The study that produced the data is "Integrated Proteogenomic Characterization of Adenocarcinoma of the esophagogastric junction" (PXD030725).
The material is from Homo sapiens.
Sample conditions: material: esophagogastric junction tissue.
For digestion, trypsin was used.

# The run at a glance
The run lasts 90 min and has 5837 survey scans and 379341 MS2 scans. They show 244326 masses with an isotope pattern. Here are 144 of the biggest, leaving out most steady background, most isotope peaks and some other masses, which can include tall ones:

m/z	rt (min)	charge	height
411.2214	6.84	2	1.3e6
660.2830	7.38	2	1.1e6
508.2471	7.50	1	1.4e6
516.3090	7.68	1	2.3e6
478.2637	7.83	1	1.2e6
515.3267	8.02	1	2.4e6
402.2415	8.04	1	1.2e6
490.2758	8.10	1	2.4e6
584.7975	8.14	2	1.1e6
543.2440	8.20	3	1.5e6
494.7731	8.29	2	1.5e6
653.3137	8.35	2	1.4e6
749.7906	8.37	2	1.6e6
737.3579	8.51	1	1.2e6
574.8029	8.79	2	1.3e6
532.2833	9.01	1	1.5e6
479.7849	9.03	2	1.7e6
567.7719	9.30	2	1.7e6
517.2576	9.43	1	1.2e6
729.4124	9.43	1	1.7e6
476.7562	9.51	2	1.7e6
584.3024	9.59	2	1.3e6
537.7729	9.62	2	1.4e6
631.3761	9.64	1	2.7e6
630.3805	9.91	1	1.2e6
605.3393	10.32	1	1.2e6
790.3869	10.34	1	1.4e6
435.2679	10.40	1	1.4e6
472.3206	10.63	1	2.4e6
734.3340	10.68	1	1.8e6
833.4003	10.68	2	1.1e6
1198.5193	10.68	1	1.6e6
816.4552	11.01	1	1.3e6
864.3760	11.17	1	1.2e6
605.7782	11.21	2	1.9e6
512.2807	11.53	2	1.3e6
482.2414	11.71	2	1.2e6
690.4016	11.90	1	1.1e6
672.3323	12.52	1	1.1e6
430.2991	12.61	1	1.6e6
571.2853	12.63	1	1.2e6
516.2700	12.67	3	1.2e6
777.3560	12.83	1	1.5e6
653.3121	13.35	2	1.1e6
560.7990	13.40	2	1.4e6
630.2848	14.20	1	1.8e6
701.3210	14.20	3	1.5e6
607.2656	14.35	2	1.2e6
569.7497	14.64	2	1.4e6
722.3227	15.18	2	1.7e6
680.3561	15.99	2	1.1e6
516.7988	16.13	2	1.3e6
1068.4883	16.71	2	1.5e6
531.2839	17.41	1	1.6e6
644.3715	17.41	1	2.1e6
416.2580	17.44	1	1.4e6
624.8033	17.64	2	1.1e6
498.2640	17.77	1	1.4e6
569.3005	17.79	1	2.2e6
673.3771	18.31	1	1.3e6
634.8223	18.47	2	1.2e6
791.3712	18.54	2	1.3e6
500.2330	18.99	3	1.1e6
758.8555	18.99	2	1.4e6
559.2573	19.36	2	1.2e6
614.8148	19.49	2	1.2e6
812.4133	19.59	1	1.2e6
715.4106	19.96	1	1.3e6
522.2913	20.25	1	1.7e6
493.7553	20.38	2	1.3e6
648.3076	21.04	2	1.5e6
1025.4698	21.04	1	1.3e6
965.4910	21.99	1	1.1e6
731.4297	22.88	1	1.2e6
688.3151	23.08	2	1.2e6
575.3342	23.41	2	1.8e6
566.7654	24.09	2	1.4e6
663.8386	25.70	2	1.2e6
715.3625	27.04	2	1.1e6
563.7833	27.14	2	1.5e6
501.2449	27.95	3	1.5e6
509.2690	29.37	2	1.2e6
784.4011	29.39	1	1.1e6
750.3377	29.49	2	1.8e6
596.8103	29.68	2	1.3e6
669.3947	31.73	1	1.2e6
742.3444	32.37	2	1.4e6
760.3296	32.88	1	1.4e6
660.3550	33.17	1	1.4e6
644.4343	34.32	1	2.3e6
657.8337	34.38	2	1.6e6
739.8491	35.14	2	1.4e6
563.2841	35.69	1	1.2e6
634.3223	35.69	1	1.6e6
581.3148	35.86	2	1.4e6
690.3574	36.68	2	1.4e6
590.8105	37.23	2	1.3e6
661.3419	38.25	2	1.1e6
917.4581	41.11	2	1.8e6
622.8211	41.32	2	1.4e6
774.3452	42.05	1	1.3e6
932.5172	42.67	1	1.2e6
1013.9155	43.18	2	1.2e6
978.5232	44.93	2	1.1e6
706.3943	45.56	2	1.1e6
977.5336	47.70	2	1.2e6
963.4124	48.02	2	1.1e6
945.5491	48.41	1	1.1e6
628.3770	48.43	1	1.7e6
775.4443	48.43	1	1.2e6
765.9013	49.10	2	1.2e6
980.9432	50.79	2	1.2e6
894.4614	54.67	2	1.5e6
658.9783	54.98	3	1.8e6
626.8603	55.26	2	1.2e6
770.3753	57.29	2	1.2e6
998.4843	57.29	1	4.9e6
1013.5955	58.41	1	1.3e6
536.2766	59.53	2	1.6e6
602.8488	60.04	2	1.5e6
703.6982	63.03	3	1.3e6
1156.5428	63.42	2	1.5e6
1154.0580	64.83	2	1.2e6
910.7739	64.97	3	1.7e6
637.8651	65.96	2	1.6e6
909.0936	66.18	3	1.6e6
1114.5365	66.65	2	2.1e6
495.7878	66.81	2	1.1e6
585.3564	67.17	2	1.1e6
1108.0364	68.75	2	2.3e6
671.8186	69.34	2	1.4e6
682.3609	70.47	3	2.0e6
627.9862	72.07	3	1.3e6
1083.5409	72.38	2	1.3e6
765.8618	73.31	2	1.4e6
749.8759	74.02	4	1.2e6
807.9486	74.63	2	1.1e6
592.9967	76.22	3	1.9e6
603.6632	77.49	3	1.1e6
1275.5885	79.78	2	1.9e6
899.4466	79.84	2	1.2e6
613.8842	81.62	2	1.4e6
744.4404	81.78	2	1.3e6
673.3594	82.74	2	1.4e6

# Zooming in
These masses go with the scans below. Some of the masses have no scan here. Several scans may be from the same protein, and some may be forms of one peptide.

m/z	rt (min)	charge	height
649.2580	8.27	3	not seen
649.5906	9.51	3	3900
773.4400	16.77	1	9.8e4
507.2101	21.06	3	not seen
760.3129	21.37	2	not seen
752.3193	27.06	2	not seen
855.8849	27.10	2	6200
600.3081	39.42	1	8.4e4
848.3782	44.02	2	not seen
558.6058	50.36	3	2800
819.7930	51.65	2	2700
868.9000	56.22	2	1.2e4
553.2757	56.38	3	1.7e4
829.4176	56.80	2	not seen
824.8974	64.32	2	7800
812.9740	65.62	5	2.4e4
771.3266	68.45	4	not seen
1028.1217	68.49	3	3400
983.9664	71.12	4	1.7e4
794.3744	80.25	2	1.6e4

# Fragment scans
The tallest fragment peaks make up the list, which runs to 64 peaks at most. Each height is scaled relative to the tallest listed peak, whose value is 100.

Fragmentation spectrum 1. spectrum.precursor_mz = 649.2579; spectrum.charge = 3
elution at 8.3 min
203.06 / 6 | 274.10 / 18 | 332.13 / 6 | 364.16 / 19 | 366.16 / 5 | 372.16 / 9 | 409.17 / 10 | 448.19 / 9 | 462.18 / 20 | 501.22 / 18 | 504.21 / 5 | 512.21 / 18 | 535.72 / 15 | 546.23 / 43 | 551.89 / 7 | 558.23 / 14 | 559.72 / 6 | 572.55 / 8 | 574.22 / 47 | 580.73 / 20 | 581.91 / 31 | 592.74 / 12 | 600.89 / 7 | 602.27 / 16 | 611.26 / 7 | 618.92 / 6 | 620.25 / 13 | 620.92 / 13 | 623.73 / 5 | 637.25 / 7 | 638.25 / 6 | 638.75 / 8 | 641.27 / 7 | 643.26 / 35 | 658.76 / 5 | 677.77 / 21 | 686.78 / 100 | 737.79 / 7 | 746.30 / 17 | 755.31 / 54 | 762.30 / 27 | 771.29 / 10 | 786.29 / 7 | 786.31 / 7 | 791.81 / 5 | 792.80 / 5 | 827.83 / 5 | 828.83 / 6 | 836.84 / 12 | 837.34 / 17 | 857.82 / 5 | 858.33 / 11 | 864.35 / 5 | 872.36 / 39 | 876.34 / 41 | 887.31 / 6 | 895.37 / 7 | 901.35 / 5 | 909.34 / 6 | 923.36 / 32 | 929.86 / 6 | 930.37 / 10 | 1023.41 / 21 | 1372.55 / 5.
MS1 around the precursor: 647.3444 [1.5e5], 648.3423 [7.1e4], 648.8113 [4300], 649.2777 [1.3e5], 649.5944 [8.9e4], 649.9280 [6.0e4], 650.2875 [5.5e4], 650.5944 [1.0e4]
Proposed sequence: SDAYHPDHFNC(cam)THC(cam)GK (confident)
Peak labels: 203.06 b2; 274.10 b3; 364.16 y3; 462.18 b8++; 501.22 y4; 512.21 y8++; 535.72 b9++; 546.23 a5; 558.23 y13+++; 574.22 b5; 580.73 y9++; 581.91 y14+++; 592.74 b10++; 602.27 y5; 611.26 int PDHFN; 620.25 y15+++; 638.25 y10++; 638.75 y10++ iso1; 643.26 precursor-H2O+++; 677.77 y11-H2O++; 686.78 y11++; 746.30 y12-H2O++; 755.31 y12++; 762.30 y6; 791.81 b13++; 827.83 y13-H2O++; 836.84 y13++; 837.34 y13++ iso1; 858.33 y7-H2O; 872.36 y14++; 876.34 y7; 895.37 a8; 923.36 b8; 929.86 y15++; 930.37 y15++ iso1; 1023.41 y8; 1372.55 y11

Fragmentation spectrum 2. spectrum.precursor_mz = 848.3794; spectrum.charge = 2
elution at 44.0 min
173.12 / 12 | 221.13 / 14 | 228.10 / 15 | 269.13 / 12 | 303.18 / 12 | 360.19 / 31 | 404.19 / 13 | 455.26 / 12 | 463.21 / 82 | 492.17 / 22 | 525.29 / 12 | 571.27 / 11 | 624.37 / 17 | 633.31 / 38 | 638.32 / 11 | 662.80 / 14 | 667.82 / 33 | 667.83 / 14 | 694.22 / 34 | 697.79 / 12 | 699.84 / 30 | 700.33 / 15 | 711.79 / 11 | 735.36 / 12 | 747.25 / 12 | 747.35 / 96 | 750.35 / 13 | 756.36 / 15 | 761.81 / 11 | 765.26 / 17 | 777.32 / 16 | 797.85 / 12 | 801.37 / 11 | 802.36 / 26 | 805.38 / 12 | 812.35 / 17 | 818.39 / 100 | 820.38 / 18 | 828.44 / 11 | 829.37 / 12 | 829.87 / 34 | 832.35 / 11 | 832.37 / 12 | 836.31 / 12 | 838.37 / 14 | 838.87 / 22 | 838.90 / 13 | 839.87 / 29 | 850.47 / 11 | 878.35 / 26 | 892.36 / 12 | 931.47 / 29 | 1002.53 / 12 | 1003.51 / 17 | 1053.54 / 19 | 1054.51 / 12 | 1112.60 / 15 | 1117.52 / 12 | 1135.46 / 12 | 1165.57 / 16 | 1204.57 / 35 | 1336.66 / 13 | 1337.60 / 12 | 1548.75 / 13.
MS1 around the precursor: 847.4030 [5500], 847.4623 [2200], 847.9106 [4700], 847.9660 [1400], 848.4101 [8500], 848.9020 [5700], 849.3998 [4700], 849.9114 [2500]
Proposed sequence: TGSN(deam)MSDALANAVC(cam)QR (fairly confident); alternatively TGSNMSDALANAVC(cam)QR at M+1 (doubtful)
Peak labels (best match): 228.10 b3-H2O; 303.18 y2; 463.21 y3; 492.17 b5; 633.31 y5; 694.22 b7; 747.25 b8-H2O; 747.35 y6; 765.26 b8; 797.85 y15++; 801.37 y7-NH3; 818.39 y7; 839.87 precursor-NH3++; 878.35 b9; 931.47 y8; 1002.53 y9; 1117.52 y10; 1204.57 y11

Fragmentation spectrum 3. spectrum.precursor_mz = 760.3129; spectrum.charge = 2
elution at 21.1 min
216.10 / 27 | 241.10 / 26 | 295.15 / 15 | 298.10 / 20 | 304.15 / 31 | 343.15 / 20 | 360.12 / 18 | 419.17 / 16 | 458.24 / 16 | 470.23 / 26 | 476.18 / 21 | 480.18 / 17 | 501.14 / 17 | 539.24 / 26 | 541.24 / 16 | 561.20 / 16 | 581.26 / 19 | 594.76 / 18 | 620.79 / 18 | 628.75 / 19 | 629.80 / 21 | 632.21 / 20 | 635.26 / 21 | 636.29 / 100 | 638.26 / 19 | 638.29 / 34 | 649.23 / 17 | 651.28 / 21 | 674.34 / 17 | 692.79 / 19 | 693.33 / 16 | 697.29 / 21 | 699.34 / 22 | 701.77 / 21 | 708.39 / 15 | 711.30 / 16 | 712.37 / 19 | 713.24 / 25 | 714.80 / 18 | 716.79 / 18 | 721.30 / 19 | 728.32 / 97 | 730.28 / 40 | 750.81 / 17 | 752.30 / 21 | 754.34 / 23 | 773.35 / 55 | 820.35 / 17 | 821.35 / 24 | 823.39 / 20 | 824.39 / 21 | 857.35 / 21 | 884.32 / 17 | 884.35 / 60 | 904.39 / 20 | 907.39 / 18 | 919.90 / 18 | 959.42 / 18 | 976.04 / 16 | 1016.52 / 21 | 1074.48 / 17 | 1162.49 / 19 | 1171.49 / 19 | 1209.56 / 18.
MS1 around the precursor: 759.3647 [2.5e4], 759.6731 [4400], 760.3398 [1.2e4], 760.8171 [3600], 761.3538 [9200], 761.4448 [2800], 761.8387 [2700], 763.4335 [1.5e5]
Proposed sequence: AM(ox)NNNWHPGC(cam)FR (fairly confident)
Peak labels: 539.24 y4; 561.20 b5; 636.29 y5; 651.28 y10++; 728.32 precursor-CH4SO++; 773.35 y6; 820.35 b7-CH4SO; 884.35 b7; 959.42 y7

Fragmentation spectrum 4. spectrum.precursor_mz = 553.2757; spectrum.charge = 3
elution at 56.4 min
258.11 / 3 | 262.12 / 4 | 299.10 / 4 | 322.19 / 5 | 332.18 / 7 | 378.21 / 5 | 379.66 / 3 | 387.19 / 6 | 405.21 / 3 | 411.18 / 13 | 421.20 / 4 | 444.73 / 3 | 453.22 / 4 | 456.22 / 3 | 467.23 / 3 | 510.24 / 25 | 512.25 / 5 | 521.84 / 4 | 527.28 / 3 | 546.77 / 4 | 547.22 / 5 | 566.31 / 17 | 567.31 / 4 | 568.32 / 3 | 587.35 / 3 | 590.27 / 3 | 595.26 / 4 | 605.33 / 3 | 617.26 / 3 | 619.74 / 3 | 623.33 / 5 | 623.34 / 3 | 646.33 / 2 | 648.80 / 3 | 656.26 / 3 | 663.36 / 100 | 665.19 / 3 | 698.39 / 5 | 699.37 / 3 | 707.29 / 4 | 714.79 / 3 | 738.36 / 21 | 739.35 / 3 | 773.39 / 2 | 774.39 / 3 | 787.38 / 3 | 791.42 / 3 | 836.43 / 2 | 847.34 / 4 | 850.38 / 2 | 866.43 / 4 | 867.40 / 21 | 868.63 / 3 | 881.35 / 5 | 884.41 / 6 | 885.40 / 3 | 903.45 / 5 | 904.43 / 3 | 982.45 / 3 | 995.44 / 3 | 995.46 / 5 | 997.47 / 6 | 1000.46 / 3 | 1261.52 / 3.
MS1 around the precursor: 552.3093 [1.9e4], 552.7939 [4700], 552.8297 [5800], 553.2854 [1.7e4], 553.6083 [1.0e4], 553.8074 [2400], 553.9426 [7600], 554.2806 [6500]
Proposed sequence: C(cam)HLVIDEQPLMFR (confident)
Peak labels: 322.19 y2; 332.18 y5++; 411.18 b3; 453.22 y3; 510.24 b4; 566.31 y4; 623.33 b5; 646.33 y5-NH3; 663.36 y5; 738.36 b6; 774.39 y6-NH3; 791.42 y6; 867.40 b7; 903.45 y7-NH3; 995.46 b8

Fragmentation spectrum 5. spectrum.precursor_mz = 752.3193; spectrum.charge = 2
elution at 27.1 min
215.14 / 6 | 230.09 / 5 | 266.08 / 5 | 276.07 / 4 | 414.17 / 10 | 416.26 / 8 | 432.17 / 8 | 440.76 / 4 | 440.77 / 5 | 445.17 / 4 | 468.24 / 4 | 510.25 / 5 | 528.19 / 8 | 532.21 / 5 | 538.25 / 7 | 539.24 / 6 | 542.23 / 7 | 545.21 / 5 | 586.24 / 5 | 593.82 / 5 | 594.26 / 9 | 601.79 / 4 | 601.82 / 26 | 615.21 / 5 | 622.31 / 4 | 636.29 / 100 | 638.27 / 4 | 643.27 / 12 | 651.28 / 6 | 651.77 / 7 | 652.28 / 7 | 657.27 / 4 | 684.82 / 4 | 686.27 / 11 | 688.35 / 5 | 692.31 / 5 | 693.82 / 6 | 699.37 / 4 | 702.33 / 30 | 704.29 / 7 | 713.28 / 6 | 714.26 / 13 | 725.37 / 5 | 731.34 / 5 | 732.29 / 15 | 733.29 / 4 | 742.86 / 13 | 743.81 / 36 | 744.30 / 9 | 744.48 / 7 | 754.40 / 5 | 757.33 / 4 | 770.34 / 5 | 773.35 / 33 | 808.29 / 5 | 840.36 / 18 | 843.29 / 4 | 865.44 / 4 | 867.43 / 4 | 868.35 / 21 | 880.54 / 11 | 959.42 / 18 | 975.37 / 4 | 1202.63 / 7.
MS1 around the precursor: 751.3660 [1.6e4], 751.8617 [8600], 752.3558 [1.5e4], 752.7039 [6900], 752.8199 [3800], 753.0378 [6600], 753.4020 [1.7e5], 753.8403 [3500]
Relative to scan 3, the neutral mass is about 15.99 Da lighter. Shared peaks include that scan's y4, y5, y6, y7 and y10++. Moved by the same mass: that scan's b5 to 545.21, b7 to 868.35.
Proposed sequence: AMNNNWHPGC(cam)FR (confident)
Peak labels: 528.19 b5-NH3; 539.24 y4; 545.21 b5; 594.26 y9++; 636.29 y5; 651.28 y10++; 713.28 b6-H2O; 714.26 b6-NH3; 743.81 precursor-NH3++; 773.35 y6; 840.36 a7; 868.35 b7; 959.42 y7

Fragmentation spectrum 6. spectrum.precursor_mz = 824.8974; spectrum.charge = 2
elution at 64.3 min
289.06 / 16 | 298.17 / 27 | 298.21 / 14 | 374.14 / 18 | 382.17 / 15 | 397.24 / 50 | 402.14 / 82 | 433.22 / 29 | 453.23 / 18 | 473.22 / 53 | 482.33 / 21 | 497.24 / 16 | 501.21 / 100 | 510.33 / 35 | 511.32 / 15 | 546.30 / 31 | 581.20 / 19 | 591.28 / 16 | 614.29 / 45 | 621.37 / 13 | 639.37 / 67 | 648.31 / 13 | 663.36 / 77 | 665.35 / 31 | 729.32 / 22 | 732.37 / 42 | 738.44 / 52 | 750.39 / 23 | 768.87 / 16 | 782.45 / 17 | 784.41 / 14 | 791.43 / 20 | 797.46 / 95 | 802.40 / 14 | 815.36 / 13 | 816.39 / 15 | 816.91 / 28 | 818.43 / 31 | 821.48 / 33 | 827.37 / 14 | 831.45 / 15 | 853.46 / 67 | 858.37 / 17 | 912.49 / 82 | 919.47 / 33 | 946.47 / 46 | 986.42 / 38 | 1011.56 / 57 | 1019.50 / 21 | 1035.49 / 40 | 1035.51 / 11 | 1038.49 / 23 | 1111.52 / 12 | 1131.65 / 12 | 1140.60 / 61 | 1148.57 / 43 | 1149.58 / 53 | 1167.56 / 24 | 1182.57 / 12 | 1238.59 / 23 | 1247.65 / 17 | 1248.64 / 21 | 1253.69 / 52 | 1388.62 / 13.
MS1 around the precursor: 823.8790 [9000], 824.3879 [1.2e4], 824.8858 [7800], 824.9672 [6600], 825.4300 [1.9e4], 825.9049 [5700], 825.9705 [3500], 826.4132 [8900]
Relative to scan 4, the neutral mass is about 9.03 Da lighter. The peaks in common include scan 4's y3, y5 and y6. Shifted by that mass: scan 4's b4 to 501.21, b5 to 614.29, b6 to 729.32, b7 to 858.37, b8 to 986.42.
Proposed sequence: C(triox)HLVIDEQPLMFR (fairly confident)
Peak labels: 289.06 b2; 374.14 a3; 402.14 b3; 453.23 y3; 473.22 a4; 501.21 b4; 614.29 b5; 663.36 y5; 729.32 b6; 791.43 y6; 816.39 precursor-NH3++; 858.37 b7; 986.42 b8; 1035.49 y8; 1148.57 y9; 1149.58 y9 iso1; 1247.65 y10; 1248.64 y10 iso1

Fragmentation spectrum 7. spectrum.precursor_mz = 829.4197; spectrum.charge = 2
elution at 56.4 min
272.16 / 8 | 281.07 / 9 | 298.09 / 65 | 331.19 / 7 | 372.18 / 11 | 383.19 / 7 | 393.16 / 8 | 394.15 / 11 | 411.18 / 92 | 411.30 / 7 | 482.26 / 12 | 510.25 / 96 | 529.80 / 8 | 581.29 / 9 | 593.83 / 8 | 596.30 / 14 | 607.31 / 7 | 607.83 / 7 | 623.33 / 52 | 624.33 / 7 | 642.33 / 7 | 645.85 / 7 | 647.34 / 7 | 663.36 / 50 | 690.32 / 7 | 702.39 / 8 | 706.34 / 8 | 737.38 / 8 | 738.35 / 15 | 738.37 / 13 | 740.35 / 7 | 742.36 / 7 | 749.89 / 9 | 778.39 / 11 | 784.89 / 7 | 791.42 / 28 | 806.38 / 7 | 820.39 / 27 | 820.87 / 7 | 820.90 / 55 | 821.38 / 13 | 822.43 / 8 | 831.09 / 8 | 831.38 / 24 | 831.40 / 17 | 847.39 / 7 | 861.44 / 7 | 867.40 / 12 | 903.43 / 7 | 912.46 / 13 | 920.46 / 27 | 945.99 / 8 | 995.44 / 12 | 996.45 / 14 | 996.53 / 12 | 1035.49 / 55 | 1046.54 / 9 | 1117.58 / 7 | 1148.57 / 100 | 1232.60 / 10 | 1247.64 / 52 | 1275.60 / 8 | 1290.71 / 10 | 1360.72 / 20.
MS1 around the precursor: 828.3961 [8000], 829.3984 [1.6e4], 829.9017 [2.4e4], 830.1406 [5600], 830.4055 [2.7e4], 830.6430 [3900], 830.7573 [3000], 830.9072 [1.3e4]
Same neutral mass as scan 4, in a different charge state and at about the same time. The peaks in common include scan 4's b3, b4, b5, b6, b7, b8, y5 and y6.
Proposed sequence: C(cam)HLVIDEQPLMFR (confident)
Peak labels: 298.09 b2; 393.16 b3-H2O; 411.18 b3; 510.25 b4; 623.33 b5; 624.33 y10++; 663.36 y5; 738.35 b6; 742.36 b12++; 791.42 y6; 820.90 precursor-NH3++; 867.40 b7; 903.43 y7-NH3; 920.46 y7; 995.44 b8; 996.45 b8 iso1; 1035.49 y8; 1148.57 y9; 1247.64 y10; 1360.72 y11

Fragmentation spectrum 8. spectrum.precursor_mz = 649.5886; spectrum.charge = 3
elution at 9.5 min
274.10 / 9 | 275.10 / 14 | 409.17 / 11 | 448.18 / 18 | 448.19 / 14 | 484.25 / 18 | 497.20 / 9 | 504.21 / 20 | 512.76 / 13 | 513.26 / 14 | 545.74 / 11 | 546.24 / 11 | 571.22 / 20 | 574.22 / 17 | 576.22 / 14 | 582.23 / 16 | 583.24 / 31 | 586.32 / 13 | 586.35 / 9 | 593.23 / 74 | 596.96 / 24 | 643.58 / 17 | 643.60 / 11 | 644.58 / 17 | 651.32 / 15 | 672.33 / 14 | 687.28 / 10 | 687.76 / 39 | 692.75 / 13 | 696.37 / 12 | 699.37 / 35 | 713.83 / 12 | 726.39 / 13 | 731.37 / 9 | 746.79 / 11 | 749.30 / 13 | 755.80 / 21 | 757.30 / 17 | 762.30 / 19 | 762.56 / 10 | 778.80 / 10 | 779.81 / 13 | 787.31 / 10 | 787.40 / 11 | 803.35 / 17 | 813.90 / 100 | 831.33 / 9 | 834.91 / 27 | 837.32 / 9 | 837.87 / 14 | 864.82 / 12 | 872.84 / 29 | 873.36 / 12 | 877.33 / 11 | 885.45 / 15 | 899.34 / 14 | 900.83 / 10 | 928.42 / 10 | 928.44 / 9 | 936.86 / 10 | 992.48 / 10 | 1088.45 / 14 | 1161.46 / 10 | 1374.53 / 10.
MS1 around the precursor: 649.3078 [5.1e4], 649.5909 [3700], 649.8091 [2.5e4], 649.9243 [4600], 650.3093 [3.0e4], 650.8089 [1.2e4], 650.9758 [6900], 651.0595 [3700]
Compared with scan 1, this peptide measures about 0.99 Da heavier. Recurring here: that scan's b3, b5 and y6. Shifted by that mass, divided by the ion's charge: that scan's b10++ to 593.23, y7 to 877.33, y11++ to 687.28, y12++ to 755.80, y13++ to 837.32.
Proposed sequence: SDAYHPDHFN(deam)C(cam)THC(cam)GK (confident)
Peak labels: 274.10 b3; 574.22 b5; 582.23 y14+++; 593.23 b10++; 643.58 precursor-H2O+++; 687.28 y11++; 746.79 y12-H2O++; 755.80 y12++; 762.30 y6; 837.32 y13++; 872.84 y14++; 877.33 y7; 900.83 b15++; 1161.46 y9

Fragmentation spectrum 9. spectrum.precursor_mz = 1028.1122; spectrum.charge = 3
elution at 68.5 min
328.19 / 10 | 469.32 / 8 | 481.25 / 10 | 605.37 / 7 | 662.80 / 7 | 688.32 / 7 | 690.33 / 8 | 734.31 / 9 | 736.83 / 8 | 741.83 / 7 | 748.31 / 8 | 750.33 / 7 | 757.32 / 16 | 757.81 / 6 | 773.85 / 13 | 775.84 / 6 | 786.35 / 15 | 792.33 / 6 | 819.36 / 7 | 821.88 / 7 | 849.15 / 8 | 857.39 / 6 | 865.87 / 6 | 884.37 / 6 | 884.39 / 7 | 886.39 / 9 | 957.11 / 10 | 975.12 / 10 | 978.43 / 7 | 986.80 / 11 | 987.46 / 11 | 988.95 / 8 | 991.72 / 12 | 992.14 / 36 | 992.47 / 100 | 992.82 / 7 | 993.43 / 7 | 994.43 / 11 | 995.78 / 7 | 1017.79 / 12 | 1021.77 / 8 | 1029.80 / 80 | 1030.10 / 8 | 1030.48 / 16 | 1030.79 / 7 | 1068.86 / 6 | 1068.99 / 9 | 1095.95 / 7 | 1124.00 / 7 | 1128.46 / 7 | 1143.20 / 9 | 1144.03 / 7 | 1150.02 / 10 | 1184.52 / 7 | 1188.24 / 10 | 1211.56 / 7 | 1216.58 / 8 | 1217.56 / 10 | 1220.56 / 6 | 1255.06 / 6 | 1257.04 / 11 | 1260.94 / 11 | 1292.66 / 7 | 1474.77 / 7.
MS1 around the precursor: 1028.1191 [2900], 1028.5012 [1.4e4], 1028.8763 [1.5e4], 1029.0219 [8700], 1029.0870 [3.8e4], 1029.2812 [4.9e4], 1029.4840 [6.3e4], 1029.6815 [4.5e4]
Proposed sequence: KYC(cam)EHDFQMLFAPC(cam)C(cam)GSC(cam)GEFIIGR (tentative)
Peak labels: 605.37 y5; 748.31 y13-NH3++; 750.33 b11++; 792.33 y14++; 865.87 y15++

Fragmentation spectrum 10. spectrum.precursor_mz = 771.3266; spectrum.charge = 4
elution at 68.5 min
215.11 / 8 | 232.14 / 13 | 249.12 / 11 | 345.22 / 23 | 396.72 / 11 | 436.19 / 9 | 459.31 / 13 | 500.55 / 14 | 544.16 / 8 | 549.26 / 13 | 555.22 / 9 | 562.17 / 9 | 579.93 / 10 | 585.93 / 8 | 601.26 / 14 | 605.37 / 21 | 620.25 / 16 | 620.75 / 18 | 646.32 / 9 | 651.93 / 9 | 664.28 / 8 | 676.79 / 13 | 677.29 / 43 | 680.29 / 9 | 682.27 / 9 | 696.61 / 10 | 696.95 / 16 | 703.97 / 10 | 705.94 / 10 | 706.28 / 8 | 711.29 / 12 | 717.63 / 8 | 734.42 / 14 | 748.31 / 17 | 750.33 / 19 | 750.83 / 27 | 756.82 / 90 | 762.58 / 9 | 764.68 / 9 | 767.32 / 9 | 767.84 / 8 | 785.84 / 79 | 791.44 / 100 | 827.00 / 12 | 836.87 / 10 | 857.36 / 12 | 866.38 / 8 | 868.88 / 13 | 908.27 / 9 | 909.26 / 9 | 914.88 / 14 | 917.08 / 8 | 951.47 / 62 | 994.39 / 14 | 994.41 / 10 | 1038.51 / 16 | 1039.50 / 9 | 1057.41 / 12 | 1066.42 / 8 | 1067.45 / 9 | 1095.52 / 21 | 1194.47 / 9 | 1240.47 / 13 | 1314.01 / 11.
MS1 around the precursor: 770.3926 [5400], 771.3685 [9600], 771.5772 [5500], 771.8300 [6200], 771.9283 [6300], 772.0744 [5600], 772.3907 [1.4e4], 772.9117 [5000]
Proposed sequence: KYC(cam)EHDFQMLFAPC(cam)C(cam)GSC(cam)GEFIIGR (confident)
Peak labels: 215.11 y2-NH3; 232.14 y2; 345.22 y3; 500.55 b11+++; 605.37 y5; 620.25 b9++; 676.79 b10++; 682.27 b16+++; 711.29 b17+++; 734.42 y6; 748.31 y13-NH3++; 750.33 b11++; 750.83 b11++ iso1; 756.82 y13++; 785.84 b12++; 791.44 y7; 857.36 y15-NH3++; 951.47 y8; 994.41 b15++; 1038.51 y9; 1057.41 b17-H2O++; 1066.42 b17++; 1095.52 y10

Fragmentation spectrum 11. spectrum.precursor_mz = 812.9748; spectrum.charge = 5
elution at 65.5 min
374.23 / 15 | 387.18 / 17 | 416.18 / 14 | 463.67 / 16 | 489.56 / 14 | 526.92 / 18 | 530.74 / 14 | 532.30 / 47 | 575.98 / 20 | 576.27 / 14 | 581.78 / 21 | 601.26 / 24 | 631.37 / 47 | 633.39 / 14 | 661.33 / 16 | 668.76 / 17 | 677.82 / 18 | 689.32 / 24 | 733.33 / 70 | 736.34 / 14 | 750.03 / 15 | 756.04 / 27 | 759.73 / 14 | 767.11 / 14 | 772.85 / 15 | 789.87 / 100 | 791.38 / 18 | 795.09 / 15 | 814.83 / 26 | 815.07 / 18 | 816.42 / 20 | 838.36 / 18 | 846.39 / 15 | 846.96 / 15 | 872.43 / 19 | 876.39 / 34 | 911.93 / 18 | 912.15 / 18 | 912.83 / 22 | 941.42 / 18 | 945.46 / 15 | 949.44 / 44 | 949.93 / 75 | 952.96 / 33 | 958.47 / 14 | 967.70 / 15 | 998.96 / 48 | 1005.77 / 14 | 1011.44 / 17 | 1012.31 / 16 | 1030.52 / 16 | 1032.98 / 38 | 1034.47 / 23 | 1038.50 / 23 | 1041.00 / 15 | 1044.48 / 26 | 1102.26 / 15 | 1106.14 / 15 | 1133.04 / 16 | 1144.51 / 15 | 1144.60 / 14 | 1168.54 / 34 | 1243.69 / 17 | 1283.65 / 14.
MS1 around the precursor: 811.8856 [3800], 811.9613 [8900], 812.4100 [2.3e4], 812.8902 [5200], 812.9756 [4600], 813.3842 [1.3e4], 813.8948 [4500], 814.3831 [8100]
Proposed sequence: KGLAYC(cam)ETHYNQLFGDVC(cam)YNC(cam)SHVIEGDVVSALNK (fairly confident)
Peak labels: 374.23 y3; 526.92 b13+++; 530.74 b9++; 532.30 y5; 631.37 y6; 733.33 b12++; 789.87 b13++; 949.44 b16++; 949.93 b16++ iso1; 952.96 y17++; 998.96 b17++; 1032.98 y18++; 1168.54 y21++; 1243.69 y12

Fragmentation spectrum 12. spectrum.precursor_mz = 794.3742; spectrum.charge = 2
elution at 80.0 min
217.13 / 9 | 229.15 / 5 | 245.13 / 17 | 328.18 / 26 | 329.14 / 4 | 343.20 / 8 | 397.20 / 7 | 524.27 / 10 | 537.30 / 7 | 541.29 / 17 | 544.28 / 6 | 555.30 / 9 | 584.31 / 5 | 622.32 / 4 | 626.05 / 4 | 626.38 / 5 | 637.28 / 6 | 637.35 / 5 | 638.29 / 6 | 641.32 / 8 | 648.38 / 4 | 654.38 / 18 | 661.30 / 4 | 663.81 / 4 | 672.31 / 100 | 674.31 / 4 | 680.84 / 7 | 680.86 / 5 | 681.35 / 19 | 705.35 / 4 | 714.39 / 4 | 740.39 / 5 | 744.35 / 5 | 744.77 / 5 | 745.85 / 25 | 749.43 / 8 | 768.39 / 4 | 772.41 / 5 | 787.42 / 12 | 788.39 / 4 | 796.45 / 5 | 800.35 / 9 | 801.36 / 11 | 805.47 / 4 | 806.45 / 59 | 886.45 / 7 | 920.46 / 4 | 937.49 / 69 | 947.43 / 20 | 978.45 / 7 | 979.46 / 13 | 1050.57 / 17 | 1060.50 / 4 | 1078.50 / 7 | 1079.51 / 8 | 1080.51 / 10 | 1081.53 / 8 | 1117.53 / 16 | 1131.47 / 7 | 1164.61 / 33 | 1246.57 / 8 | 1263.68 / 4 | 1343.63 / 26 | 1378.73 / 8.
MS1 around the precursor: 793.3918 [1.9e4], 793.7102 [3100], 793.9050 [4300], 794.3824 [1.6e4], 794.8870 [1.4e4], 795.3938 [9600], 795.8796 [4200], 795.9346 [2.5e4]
Proposed sequence: PFPEGLFYEFEGR (confident)
Peak labels: 217.13 a2; 245.13 b2; 397.20 int PEGL; 544.28 int PEGLF; 637.28 y5; 641.32 b6; 663.81 y11-NH3++; 672.31 y11++; 745.85 y12++; 788.39 b7; 800.35 y6; 947.43 y7; 1060.50 y8; 1080.51 b9; 1117.53 y9; 1246.57 y10; 1343.63 y11

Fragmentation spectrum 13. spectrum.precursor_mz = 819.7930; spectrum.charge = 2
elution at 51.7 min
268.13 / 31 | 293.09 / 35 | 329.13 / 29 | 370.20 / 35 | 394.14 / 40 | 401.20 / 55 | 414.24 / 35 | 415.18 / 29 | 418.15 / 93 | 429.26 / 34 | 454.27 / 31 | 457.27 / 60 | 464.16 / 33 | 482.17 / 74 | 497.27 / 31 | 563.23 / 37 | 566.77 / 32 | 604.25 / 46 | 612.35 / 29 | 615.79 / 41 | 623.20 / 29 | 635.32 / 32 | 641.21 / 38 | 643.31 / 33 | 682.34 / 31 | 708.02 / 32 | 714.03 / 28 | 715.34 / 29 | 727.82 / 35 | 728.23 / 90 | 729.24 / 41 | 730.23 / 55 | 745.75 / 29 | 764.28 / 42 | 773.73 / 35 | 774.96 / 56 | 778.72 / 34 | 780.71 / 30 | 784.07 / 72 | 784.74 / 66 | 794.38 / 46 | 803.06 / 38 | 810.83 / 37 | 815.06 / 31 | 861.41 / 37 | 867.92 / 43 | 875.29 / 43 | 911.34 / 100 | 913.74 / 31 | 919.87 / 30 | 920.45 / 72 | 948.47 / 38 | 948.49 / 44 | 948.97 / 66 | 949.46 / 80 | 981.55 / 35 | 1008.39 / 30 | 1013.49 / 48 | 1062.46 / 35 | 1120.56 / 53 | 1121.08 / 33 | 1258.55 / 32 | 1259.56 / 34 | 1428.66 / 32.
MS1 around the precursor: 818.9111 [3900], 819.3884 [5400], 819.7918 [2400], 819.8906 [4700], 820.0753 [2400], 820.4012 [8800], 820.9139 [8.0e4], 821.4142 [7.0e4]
Proposed sequence: AWC(cam)VSC(cam)FSC(cam)STC(cam)N (confident)
Peak labels: 293.09 y2; 394.14 y3; 418.15 b3; 482.17 int SC(cam)FS; 604.25 b5; 728.23 y6; 764.28 b6; 875.29 y7; 911.34 b7

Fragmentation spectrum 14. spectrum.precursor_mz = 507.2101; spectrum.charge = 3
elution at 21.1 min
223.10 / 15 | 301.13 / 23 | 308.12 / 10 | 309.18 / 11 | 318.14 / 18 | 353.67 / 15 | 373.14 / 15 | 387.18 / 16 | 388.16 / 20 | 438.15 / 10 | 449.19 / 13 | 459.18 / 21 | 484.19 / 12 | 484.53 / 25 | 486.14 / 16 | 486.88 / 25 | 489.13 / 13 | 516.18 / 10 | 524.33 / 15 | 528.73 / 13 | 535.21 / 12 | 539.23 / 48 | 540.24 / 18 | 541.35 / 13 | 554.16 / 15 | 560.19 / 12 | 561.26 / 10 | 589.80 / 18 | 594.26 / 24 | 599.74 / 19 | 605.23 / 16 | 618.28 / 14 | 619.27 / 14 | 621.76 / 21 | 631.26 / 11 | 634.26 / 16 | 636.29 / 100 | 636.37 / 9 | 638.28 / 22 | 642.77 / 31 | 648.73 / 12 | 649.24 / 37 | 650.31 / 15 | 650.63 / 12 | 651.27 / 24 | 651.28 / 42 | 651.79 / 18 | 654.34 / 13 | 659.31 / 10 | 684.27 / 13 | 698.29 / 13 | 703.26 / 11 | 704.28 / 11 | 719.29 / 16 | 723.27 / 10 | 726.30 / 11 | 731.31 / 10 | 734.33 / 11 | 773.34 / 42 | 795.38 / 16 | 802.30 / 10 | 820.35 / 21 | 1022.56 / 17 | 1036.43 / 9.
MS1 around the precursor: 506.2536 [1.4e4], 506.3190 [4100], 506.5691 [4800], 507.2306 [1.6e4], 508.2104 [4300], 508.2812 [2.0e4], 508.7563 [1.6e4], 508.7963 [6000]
Same neutral mass as scan 3, in a different charge state and at about the same time. The peaks in common include scan 3's y4, y5, y6 and y10++.
Proposed sequence: AM(ox)NNNWHPGC(cam)FR (fairly confident)
Peak labels: 387.18 y6++; 528.73 y8-NH3++; 539.23 y4; 594.26 y9++; 619.27 y5-NH3; 636.29 y5; 642.77 y10-NH3++; 651.28 y10++; 773.34 y6

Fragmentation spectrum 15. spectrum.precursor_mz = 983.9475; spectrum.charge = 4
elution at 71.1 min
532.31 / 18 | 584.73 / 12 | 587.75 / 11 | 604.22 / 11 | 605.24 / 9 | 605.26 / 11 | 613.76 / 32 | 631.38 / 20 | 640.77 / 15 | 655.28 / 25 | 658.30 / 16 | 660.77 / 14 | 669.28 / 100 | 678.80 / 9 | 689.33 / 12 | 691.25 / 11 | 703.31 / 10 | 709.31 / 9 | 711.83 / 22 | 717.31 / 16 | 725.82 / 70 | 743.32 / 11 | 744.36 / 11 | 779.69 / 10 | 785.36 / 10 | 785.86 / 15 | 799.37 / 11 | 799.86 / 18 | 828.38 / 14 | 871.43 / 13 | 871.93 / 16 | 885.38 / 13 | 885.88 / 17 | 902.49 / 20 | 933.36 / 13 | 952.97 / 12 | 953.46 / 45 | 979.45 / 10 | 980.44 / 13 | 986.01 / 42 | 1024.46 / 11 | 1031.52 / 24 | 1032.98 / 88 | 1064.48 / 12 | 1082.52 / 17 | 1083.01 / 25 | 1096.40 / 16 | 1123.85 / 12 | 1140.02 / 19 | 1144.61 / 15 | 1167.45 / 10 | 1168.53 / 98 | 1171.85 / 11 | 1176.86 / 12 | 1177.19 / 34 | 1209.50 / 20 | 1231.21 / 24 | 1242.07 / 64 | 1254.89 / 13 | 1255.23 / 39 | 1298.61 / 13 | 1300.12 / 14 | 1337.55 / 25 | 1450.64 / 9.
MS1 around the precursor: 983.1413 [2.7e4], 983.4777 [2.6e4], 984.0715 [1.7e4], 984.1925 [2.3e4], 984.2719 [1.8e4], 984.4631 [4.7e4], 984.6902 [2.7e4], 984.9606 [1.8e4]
Against scan 11, the neutral mass is about 128.08 Da lighter. The peaks in common include scan 11's y5, y6, y17++, y18++ and y21++. Moved by the same mass, divided by the ion's charge: that scan's b12++ to 669.28 (b11++ here), b13++ to 725.82 (b12++ here), b16++ to 885.38 (b15++ here).
Proposed sequence: GLAYC(cam)ETHYNQLFGDVC(cam)YNC(cam)SHVIEGDVVSALNK (confident)
Peak labels: 532.31 y5; 605.26 b10++; 631.38 y6; 660.77 b11-NH3++; 669.28 b11++; 717.31 b12-NH3++; 725.82 b12++; 828.38 y22+++; 871.43 y16++; 871.93 y16++ iso1; 885.38 b15++; 885.88 b15++ iso1; 902.49 y9; 952.97 y17++; 979.45 precursor-H2O++++; 1024.46 y18-NH3++; 1031.52 y10; 1032.98 y18++; 1082.52 y19++; 1083.01 y19++ iso1; 1140.02 y20++; 1144.61 y11; 1168.53 y21++; 1176.86 y30+++; 1177.19 y30+++ iso1; 1209.50 b10; 1231.21 y31+++; 1242.07 y22++; 1254.89 y32+++; 1255.23 y32+++ iso1; 1298.61 y23++; 1337.55 b11; 1450.64 b12

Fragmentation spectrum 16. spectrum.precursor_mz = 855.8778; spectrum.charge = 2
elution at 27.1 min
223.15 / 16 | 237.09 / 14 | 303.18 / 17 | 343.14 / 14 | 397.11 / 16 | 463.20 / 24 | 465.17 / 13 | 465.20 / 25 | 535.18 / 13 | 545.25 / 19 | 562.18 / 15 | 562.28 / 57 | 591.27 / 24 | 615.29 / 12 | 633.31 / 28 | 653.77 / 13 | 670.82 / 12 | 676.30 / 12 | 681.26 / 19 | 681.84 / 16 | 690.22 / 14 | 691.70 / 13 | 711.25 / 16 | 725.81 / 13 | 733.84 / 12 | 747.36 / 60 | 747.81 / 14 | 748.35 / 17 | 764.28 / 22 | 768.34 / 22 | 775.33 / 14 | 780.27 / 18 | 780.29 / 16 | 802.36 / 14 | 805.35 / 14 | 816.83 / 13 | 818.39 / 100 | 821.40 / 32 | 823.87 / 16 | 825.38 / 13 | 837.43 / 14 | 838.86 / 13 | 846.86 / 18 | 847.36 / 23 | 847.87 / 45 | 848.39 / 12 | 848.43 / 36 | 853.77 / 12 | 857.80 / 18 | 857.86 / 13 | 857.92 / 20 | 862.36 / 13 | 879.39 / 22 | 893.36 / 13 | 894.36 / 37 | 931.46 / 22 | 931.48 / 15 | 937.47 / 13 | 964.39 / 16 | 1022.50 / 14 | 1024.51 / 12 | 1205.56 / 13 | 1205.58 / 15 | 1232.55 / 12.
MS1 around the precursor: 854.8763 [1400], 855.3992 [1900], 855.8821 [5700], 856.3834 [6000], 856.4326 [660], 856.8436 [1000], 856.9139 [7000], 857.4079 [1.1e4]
Compared with scan 2, the neutral mass is about 15.00 Da heavier. Recurring here: scan 2's y2, y3, y5, y6, y7 and y8. Shifted by that mass, divided by the ion's charge: scan 2's b9 to 893.36, y15++ to 805.35.
Proposed sequence: TGSNM(ox)SDALANAVC(cam)QR (confident)
Peak labels: 303.18 y2; 463.20 y3; 545.25 y4-NH3; 562.28 y4; 633.31 y5; 676.30 y12++; 747.36 y6; 768.34 y14-NH3++; 780.29 b8; 805.35 y15++; 818.39 y7; 846.86 precursor-H2O++; 847.36 precursor-NH3++; 847.87 precursor-NH3++ iso1; 893.36 b9; 931.48 y8; 964.39 b10

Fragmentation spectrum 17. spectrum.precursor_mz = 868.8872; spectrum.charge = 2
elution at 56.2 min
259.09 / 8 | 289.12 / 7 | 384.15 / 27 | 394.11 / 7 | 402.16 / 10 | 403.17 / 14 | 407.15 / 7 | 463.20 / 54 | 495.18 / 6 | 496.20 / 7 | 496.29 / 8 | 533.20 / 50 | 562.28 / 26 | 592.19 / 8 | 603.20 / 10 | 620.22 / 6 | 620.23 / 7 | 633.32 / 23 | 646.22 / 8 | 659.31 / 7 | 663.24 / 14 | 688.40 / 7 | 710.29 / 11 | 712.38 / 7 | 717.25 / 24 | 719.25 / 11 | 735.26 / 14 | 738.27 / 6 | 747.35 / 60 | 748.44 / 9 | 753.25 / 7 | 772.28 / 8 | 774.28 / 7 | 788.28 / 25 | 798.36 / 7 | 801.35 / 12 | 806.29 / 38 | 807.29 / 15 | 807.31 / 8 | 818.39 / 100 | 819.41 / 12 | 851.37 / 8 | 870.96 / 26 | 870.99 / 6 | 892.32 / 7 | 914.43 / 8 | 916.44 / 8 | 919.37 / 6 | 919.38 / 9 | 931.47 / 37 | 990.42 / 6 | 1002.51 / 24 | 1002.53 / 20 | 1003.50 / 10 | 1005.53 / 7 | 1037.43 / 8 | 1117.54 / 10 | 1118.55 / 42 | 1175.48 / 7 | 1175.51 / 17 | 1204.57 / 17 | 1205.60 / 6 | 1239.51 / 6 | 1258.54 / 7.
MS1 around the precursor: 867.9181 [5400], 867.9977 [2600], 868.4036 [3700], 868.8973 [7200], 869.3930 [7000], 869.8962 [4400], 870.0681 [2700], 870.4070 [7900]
Relative to scan 16, this peptide measures about 26.02 Da heavier. Shared peaks include that scan's y3, y4, y5, y6, y7 and y8. Shifted by that mass: that scan's b8 to 806.29, b9 to 919.38, b10 to 990.42.
Proposed sequence: (ac)-TGSNMSDALANAVC(cam)QR (confident)
Peak labels: 384.15 b4-H2O; 402.16 b4; 463.20 y3; 533.20 b5; 562.28 y4; 603.20 b6-NH3; 620.23 b6; 633.32 y5; 659.31 y12-H2O++; 717.25 b7-H2O; 735.26 b7; 747.35 y6; 788.28 b8-H2O; 801.35 y7-NH3; 806.29 b8; 818.39 y7; 914.43 y8-NH3; 919.38 b9; 931.47 y8; 990.42 b10; 1002.51 y9; 1117.54 y10; 1175.51 b12; 1204.57 y11

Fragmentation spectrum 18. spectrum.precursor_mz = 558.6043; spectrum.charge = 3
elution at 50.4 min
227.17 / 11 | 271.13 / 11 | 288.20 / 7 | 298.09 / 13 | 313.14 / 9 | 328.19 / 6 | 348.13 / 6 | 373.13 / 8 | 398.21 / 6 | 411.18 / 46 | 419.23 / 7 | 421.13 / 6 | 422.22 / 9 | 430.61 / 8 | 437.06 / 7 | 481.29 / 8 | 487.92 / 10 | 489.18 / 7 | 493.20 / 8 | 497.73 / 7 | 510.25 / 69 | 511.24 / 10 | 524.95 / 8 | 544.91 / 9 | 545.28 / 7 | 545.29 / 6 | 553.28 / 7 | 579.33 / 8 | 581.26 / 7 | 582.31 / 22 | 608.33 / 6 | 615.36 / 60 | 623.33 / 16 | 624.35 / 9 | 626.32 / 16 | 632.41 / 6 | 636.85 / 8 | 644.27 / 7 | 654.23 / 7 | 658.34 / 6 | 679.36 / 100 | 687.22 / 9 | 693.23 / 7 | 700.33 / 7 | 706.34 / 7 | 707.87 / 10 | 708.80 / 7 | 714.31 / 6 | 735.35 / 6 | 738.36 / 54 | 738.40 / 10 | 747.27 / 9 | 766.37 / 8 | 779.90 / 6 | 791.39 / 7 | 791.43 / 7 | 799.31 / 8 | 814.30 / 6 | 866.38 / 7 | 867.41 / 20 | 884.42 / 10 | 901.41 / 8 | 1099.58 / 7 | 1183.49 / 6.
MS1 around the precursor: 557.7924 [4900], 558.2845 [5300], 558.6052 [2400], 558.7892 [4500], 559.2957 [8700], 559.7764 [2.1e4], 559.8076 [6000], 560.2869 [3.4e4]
Relative to scan 7, the neutral mass is about 15.97 Da heavier. The peaks in common include that scan's b2, b3, b4, b5, b6 and b7.
Proposed sequence: C(cam)HLVIDEQPLM(ox)FR (confident)
Peak labels: 298.09 b2; 328.19 int VID; 373.13 int DEQ; 411.18 b3; 510.25 b4; 582.31 y4; 615.36 y5-CH4SO; 623.33 b5; 679.36 y5; 738.36 b6; 867.41 b7

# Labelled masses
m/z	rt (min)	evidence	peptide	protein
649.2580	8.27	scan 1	SDAYHPDHFNC(cam)THC(cam)GK	LIMS2
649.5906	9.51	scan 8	SDAYHPDHFN(deam)C(cam)THC(cam)GK	LIMS2
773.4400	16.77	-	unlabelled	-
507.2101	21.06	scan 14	AM(ox)NNNWHPGC(cam)FR	LIMS2
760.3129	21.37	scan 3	AM(ox)NNNWHPGC(cam)FR	LIMS2
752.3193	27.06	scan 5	AMNNNWHPGC(cam)FR	LIMS2
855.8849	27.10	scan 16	TGSNM(ox)SDALANAVC(cam)QR	LIMS2
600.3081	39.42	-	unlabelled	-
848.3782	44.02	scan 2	TGSN(deam)MSDALANAVC(cam)QR	LIMS2
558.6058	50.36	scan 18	C(cam)HLVIDEQPLM(ox)FR	LIMS2
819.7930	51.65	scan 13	AWC(cam)VSC(cam)FSC(cam)STC(cam)N	LIMS2
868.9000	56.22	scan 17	(ac)-TGSNMSDALANAVC(cam)QR	LIMS2
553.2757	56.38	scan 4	C(cam)HLVIDEQPLMFR	LIMS2
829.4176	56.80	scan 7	C(cam)HLVIDEQPLMFR	LIMS2
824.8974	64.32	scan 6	C(triox)HLVIDEQPLMFR	LIMS2
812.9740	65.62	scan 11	KGLAYC(cam)ETHYNQLFGDVC(cam)YNC(cam)SHVIEGDVVSALNK	LIMS2
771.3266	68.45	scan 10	KYC(cam)EHDFQMLFAPC(cam)C(cam)GSC(cam)GEFIIGR	LIMS2
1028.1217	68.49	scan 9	KYC(cam)EHDFQMLFAPC(cam)C(cam)GSC(cam)GEFIIGR (uncertain)	LIMS2, if the peptide is right
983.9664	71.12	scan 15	GLAYC(cam)ETHYNQLFGDVC(cam)YNC(cam)SHVIEGDVVSALNK	LIMS2
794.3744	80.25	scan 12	PFPEGLFYEFEGR	LIMS2

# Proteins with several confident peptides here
- Scans 1, 2, 3, 4, 5, 6, 7, 8, 10, 11, 12, 13, 14, 15, 16, 17 and 18: 9 peptides of LIM and senescent cell antigen-like-containing domain protein 2 (LIMS2, Q7Z4I7). These scans cover residues 2-17, 49-86, 90-101, 143-171 and 240-287 of its 341 residues. Scan 9 may belong here too.